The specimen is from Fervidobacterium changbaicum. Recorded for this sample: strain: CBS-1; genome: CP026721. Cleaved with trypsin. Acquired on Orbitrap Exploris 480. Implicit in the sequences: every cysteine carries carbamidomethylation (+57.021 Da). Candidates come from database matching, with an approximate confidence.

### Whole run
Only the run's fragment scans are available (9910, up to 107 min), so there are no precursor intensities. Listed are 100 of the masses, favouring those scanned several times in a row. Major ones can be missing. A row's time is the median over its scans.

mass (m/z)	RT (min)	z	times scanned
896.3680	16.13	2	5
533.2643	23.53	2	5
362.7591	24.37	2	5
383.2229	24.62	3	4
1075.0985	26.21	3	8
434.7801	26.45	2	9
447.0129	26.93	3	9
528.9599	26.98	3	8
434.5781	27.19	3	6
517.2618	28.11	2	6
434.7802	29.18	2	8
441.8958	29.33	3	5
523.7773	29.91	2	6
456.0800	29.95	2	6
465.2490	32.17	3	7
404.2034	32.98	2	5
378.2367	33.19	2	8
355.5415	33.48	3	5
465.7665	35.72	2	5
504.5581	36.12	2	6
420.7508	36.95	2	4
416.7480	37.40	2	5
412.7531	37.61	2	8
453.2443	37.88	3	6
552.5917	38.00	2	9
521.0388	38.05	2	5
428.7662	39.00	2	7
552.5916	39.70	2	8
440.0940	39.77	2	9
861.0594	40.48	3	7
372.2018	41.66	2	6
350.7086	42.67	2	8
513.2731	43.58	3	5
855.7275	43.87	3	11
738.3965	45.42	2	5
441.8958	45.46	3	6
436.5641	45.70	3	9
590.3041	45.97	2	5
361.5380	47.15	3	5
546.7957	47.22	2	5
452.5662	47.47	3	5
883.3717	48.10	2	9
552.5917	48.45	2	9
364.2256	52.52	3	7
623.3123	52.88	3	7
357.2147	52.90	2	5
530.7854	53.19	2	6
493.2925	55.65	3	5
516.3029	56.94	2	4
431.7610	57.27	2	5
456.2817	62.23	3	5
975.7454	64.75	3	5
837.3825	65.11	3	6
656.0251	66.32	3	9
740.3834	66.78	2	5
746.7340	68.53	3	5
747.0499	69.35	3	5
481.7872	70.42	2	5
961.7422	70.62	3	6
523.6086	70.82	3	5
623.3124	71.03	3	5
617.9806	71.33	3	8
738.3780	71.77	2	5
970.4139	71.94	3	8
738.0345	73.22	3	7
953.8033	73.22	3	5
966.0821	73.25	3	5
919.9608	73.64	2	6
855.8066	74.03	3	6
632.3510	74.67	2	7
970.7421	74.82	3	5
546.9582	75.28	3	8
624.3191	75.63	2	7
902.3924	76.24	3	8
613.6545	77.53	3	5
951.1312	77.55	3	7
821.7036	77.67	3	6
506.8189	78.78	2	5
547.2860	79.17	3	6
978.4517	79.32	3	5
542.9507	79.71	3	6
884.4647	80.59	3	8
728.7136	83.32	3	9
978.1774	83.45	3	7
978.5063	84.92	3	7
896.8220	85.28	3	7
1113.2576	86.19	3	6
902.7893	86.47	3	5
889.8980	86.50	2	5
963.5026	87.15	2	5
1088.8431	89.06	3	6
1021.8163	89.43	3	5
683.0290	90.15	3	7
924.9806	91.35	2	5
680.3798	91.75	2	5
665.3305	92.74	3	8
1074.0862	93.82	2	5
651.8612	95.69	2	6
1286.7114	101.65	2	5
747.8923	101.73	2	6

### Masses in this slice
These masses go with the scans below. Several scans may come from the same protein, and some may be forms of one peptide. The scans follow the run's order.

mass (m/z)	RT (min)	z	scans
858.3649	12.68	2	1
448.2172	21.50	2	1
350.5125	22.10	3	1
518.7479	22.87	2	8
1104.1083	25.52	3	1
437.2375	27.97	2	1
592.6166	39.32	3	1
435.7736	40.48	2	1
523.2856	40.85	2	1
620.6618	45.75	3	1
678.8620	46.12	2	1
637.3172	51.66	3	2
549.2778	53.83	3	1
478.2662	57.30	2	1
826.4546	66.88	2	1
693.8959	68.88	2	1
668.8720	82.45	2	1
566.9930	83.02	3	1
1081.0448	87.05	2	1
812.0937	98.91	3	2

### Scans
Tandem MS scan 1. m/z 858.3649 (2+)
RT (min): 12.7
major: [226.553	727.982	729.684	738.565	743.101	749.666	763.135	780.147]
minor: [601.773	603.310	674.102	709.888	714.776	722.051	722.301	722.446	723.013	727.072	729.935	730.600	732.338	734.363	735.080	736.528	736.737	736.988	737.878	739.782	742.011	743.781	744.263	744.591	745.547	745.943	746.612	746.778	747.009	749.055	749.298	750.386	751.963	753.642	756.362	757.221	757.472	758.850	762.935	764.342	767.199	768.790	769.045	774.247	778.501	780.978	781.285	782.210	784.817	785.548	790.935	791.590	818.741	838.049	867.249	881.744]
Peak annotations: no ion series assigned
Peptide: no reliable match

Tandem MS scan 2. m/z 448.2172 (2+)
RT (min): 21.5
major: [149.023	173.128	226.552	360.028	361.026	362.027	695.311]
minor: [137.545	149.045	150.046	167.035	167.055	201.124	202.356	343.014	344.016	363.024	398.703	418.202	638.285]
Peak annotations: 418.202 -> y4; 638.285 -> y6 +GY; 695.311 -> y7 +G; 201.124 -> b2 +SL; 173.128 -> a2
Peptide: SLGGYGEGR 90%
From: Sugar ABC transporter substrate-binding protein (CBS1_02555, A0ABX5QQX7)

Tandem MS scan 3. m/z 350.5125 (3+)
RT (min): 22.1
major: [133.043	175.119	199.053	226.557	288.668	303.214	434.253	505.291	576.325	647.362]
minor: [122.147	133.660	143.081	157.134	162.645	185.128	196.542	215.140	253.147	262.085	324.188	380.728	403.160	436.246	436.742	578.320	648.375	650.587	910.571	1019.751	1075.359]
Peak annotations: 175.119 -> y1 +R; 303.214 -> y2 +K; 434.253 -> y3 +M; 505.291 -> y4 +A; 253.147 -> y4^2; 576.325 -> y5 +A; 288.668 -> y5^2; 647.362 -> y6 +A; 324.188 -> y6^2; 380.728 -> y7^2 +L; 403.160 -> b3 +CEL; 436.246 -> y8-18^2; 436.742 -> y8-17^2; 133.043 -> a1; 262.085 -> a2; 143.081 -> int AA; 157.134 -> int LA-28; 185.128 -> int LA
Peptide: CELAAAMKR 99%
From: Lysozyme C (LYZ, P00698, Gallus gallus), a common contaminant

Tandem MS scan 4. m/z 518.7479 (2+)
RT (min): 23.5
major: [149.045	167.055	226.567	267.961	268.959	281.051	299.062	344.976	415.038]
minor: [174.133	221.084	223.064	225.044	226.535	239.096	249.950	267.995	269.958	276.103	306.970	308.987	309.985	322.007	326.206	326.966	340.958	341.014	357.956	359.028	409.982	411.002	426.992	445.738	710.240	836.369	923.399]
Peak annotations: no ion series assigned
Peptide: unknown

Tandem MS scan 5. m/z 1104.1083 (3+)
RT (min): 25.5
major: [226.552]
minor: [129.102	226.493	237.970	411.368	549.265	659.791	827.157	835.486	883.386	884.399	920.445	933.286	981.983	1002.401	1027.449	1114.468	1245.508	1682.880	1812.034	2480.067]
Peak annotations: no ion series assigned
Peptide: unknown

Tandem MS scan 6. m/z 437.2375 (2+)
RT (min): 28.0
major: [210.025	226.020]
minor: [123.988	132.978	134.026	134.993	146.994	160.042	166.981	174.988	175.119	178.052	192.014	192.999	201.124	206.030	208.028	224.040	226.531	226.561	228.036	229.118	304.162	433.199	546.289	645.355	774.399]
Peak annotations: 175.119 -> y1 +R; 304.162 -> y2 +E; 433.199 -> y3 +E; 546.289 -> y4 +L; 645.355 -> y5 +V; 774.399 -> y6 +E; 229.118 -> b2 +VE; 201.124 -> a2
Peptide: VEVLEER 90%
From: SLH domain-containing protein (CBS1_07150, A0AAE5XC89)

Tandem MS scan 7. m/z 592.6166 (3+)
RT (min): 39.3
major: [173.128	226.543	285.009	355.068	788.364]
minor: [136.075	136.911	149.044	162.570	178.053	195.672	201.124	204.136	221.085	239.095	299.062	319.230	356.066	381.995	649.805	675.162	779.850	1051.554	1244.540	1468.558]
Peak annotations: 204.136 -> y2 +GK; 649.805 -> y11^2; 788.364 -> y14^2 +GGY; 201.124 -> b2 +SL; 779.850 -> y14-17^2; 173.128 -> a2; 136.075 -> imm Y
Peptide: SLGGYGEGREFYQQGK 60%; alternatively anything else 40%
From: Sugar ABC transporter substrate-binding protein (CBS1_02555, A0ABX5QQX7), if the peptide is right

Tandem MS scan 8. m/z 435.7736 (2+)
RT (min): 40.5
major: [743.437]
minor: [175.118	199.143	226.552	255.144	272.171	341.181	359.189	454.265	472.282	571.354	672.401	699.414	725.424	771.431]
Peak annotations: no ion series assigned
Peptide: unknown

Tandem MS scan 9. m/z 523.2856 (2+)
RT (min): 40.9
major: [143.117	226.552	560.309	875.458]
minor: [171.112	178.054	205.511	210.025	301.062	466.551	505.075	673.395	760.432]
Peak annotations: 560.309 -> y5; 673.395 -> y6 +L; 760.432 -> y7 +S; 875.458 -> y8 +D; 171.112 -> b2 +GI; 143.117 -> a2
Peptide: GIDSLSAQVR 90%
From: LysM peptidoglycan-binding domain-containing protein (CBS1_07855, A0ABX5QTN6)

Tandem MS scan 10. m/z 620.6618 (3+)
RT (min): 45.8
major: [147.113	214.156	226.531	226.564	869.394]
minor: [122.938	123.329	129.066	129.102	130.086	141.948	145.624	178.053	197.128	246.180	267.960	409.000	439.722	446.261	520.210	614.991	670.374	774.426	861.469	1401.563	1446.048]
Peak annotations: 147.113 -> y1 +K; 246.180 -> y2 +V; 446.261 -> y4 +AE; 861.469 -> y8; 129.102 -> y1-18; 130.086 -> y1-17; 670.374 -> y6-17; 869.394 -> b8-17; 214.156 -> a2; 614.991 -> precursor-17^3
Peptide: QIADTNKDLSSQIAEVK 90%
From: SLH domain-containing protein (CBS1_07150, A0AAE5XC89)

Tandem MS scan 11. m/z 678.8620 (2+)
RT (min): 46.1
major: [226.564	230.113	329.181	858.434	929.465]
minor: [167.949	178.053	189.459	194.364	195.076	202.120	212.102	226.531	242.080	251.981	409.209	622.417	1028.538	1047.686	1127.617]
Peak annotations: no ion series assigned
Peptide: no confident match

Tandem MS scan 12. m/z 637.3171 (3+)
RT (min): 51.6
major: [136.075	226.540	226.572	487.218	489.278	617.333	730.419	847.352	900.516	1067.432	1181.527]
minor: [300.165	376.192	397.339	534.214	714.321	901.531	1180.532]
Peak annotations: 376.192 -> y3 +NSR; 489.278 -> y4 +I; 617.333 -> y5 +Q; 730.419 -> y6 +L; 900.516 -> y8 +GI; 487.218 -> b4; 847.352 -> b8; 1067.432 -> b10 +YG; 534.214 -> b10^2; 1180.532 -> b11 +I; 300.165 -> y5-18^2; 714.321 -> b7-18; 136.075 -> imm Y; 1181.527 -> b11 M+1
Peptide: RNTDGSTDYGILQINSR 99%
From: Lysozyme C (LYZ, P00698, Gallus gallus), a common contaminant

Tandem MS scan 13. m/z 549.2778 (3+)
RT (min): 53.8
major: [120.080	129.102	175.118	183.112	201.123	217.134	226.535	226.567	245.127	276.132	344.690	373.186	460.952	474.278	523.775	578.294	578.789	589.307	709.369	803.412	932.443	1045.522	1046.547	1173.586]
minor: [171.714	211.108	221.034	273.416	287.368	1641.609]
Peak annotations: 175.118 -> y1 +R; 474.278 -> y4 +GNK; 589.307 -> y5 +D; 344.690 -> y6^2 +V; 803.412 -> y7 +D; 932.443 -> y8 +E; 1045.522 -> y9 +I; 1173.586 -> y10 +Q; 709.369 -> y12^2 +PF; 578.294 -> y10-18^2; 578.789 -> y10-17^2; 211.108 -> b2-18; 201.123 -> a2; 217.134 -> int PF-28; 245.127 -> int PF; 276.132 -> int FQ; 373.186 -> int PFQ; 120.080 -> imm F
Peptide: EVPFQIEDVDGNKR 99%
From: FecR family protein (CBS1_06385, A0ABX5QSA4)

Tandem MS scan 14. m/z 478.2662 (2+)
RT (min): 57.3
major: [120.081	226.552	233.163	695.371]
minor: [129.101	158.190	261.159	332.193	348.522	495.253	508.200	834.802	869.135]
Peak annotations: 332.193 -> y3 +NAK; 495.253 -> y4 +Y; 695.371 -> y6 +SL; 261.159 -> b2 +LF; 129.101 -> y1-18; 233.163 -> a2; 120.081 -> imm F
Peptide: LFSLYNAK 90%
From: FecR family protein (CBS1_06385, A0ABX5QSA4)

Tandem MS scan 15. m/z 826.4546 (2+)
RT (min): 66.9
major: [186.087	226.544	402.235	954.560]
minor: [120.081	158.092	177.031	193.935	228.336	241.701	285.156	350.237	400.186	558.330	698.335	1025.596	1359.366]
Peak annotations: 402.235 -> y4; 558.330 -> y6 +GV; 954.560 -> y10; 1025.596 -> y11 +A; 186.087 -> b2 +NA; 285.156 -> b3 +V; 400.186 -> b4 +D; 698.335 -> b7 +LNA; 158.092 -> a2
Peptide: NAVDLNAPSVIGVPASK 90%
From: Sugar ABC transporter substrate-binding protein (CBS1_02555, A0ABX5QQX7)

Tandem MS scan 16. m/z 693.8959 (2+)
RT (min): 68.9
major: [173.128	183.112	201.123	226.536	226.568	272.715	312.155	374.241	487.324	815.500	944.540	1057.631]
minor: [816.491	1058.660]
Peak annotations: 374.241 -> y3 +NIK; 487.324 -> y4 +L; 815.500 -> y7 +TQV; 944.540 -> y8 +E; 1057.631 -> y9 +L; 201.123 -> b2 +IS; 183.112 -> b2-18; 312.155 -> b3-18; 173.128 -> a2
Peptide: ISELETQVLNIK 99%
From: SLH domain-containing protein (CBS1_07150, A0AAE5XC89)

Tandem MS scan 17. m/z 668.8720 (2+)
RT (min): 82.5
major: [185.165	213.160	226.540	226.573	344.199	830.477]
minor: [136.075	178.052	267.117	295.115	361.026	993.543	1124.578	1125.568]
Peak annotations: 830.477 -> y8; 993.543 -> y9 +Y; 1124.578 -> y10 +M; 213.160 -> b2 +IV; 344.199 -> b3 +M; 185.165 -> a2; 136.075 -> imm Y
Peptide: IVMYPAGLTMLK 90%
From: Sugar ABC transporter substrate-binding protein (CBS1_02555, A0ABX5QQX7)

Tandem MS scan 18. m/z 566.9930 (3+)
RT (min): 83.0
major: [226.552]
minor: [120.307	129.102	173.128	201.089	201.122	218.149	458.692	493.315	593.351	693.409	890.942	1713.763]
Peak annotations: 218.149 -> y2 +AK; 493.315 -> y9^2; 593.351 -> y11^2 +AE; 693.409 -> y13^2 +SL; 201.089 -> b2 +EA; 129.102 -> y1-18; 201.122 -> y2-17
Peptide: EALSLAEKEVNAILAK 90%
From: Sugar ABC transporter substrate-binding protein (CBS1_02555, A0ABX5QQX7)

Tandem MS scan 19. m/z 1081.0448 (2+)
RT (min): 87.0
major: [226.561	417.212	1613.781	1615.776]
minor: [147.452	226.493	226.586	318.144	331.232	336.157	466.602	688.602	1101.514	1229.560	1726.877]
Peak annotations: 1101.514 -> y9; 1229.560 -> y10 +Q; 1613.781 -> y14; 1726.877 -> y15 +L; 336.157 -> b3 +YAT; 318.144 -> b3-18; 417.212 -> b4-18
Peptide: YATVLPSTVQGLETSEYFR 90%
From: Sugar ABC transporter substrate-binding protein (CBS1_02555, A0ABX5QQX7)

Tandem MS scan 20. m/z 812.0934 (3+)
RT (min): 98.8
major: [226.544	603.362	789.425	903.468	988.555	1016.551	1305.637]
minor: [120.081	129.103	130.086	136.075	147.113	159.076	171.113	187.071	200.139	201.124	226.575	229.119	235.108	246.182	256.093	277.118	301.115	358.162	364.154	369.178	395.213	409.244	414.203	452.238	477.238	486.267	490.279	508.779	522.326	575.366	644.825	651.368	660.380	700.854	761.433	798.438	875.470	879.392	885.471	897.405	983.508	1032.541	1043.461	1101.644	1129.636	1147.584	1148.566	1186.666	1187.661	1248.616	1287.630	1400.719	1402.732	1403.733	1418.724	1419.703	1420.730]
Peak annotations: 147.113 -> y1 +K; 246.182 -> y2 +V; 409.244 -> y3 +Y; 522.326 -> y4 +L; 651.368 -> y5 +E; 798.438 -> y6 +F; 885.471 -> y7 +S; 1032.541 -> y8 +F; 1248.616 -> y10 +TD; 1305.637 -> y11 +G; 1418.724 -> y12 +L; 490.279 -> b4; 603.362 -> b5 +L; 660.380 -> b6 +G; 789.425 -> b7 +E; 395.213 -> b7^2; 903.468 -> b8 +N; 452.238 -> b8^2; 1016.551 -> b9 +I; 508.779 -> b9^2; 1129.636 -> b10 +L; 1186.666 -> b11 +G; 1402.732 -> b13 +TD; 129.103 -> y1-18; 130.086 -> y1-17; 1287.630 -> y11-18; 1400.719 -> y12-18; 700.854 -> y12-18^2; 575.366 -> a5; 761.433 -> a7; 875.470 -> a8; 988.555 -> a9; 1101.644 -> a10; 159.076 -> int GT; 171.113 -> int GL; 187.071 -> int GE; 235.108 -> int FS; 277.118 -> int FE; 301.115 -> int GEN; 477.238 -> int SFEL; 120.081 -> imm F; 136.075 -> imm Y; 1187.661 -> b11 M+1; 1403.733 -> b13 M+1
Peptide: RYGLLGENILGTDFSFELYVK 99%

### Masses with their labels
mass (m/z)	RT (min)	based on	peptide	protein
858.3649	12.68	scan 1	unknown	-
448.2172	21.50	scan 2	SLGGYGEGR	Sugar ABC transporter substrate-binding protein (A0ABX5QQX7)
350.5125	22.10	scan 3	CELAAAMKR	LYZ of Gallus gallus, a contaminant
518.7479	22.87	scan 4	unknown	-
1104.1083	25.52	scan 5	unknown	-
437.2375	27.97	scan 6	VEVLEER	SLH domain-containing protein (A0AAE5XC89)
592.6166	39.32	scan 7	SLGGYGEGREFYQQGK (uncertain)	Sugar ABC transporter substrate-binding protein (A0ABX5QQX7), if the peptide is right
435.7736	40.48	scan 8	unknown	-
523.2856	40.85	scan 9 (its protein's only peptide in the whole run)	GIDSLSAQVR	LysM peptidoglycan-binding domain-containing protein (A0ABX5QTN6) (rests on one peptide)
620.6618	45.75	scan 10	QIADTNKDLSSQIAEVK	SLH domain-containing protein (A0AAE5XC89)
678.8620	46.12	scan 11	unknown	-
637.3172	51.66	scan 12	RNTDGSTDYGILQINSR	LYZ of Gallus gallus, a contaminant
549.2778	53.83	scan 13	EVPFQIEDVDGNKR	FecR family protein (A0ABX5QSA4)
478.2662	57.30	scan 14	LFSLYNAK	FecR family protein (A0ABX5QSA4)
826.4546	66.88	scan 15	NAVDLNAPSVIGVPASK	Sugar ABC transporter substrate-binding protein (A0ABX5QQX7)
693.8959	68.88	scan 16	ISELETQVLNIK	SLH domain-containing protein (A0AAE5XC89)
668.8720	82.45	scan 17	IVMYPAGLTMLK	Sugar ABC transporter substrate-binding protein (A0ABX5QQX7)
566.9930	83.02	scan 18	EALSLAEKEVNAILAK	Sugar ABC transporter substrate-binding protein (A0ABX5QQX7)
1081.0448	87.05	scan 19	YATVLPSTVQGLETSEYFR	Sugar ABC transporter substrate-binding protein (A0ABX5QQX7)
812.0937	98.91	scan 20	RYGLLGENILGTDFSFELYVK	-

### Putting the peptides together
- Scans 2, 15, 17, 18 and 19: 5 peptides of Sugar ABC transporter substrate-binding protein (CBS1_02555, A0ABX5QQX7). These scans cover residues 229-237, 245-256, 320-338, 360-376 and 400-415 of its 415 residues. Scan 7 may belong here too.
- Scans 3 and 12: 2 peptides of Lysozyme C (LYZ, P00698, Gallus gallus), a common contaminant. These scans cover residues 24-32 and 63-79 of its 147 residues.
- Scans 6, 10 and 16: 3 peptides of SLH domain-containing protein (CBS1_07150, A0AAE5XC89). These scans cover residues 190-206, 264-275 and 371-377 of its 448 residues.
- Scans 13 and 14: 2 peptides of FecR family protein (CBS1_06385, A0ABX5QSA4). These scans cover residues 64-77 and 409-416 of its 439 residues.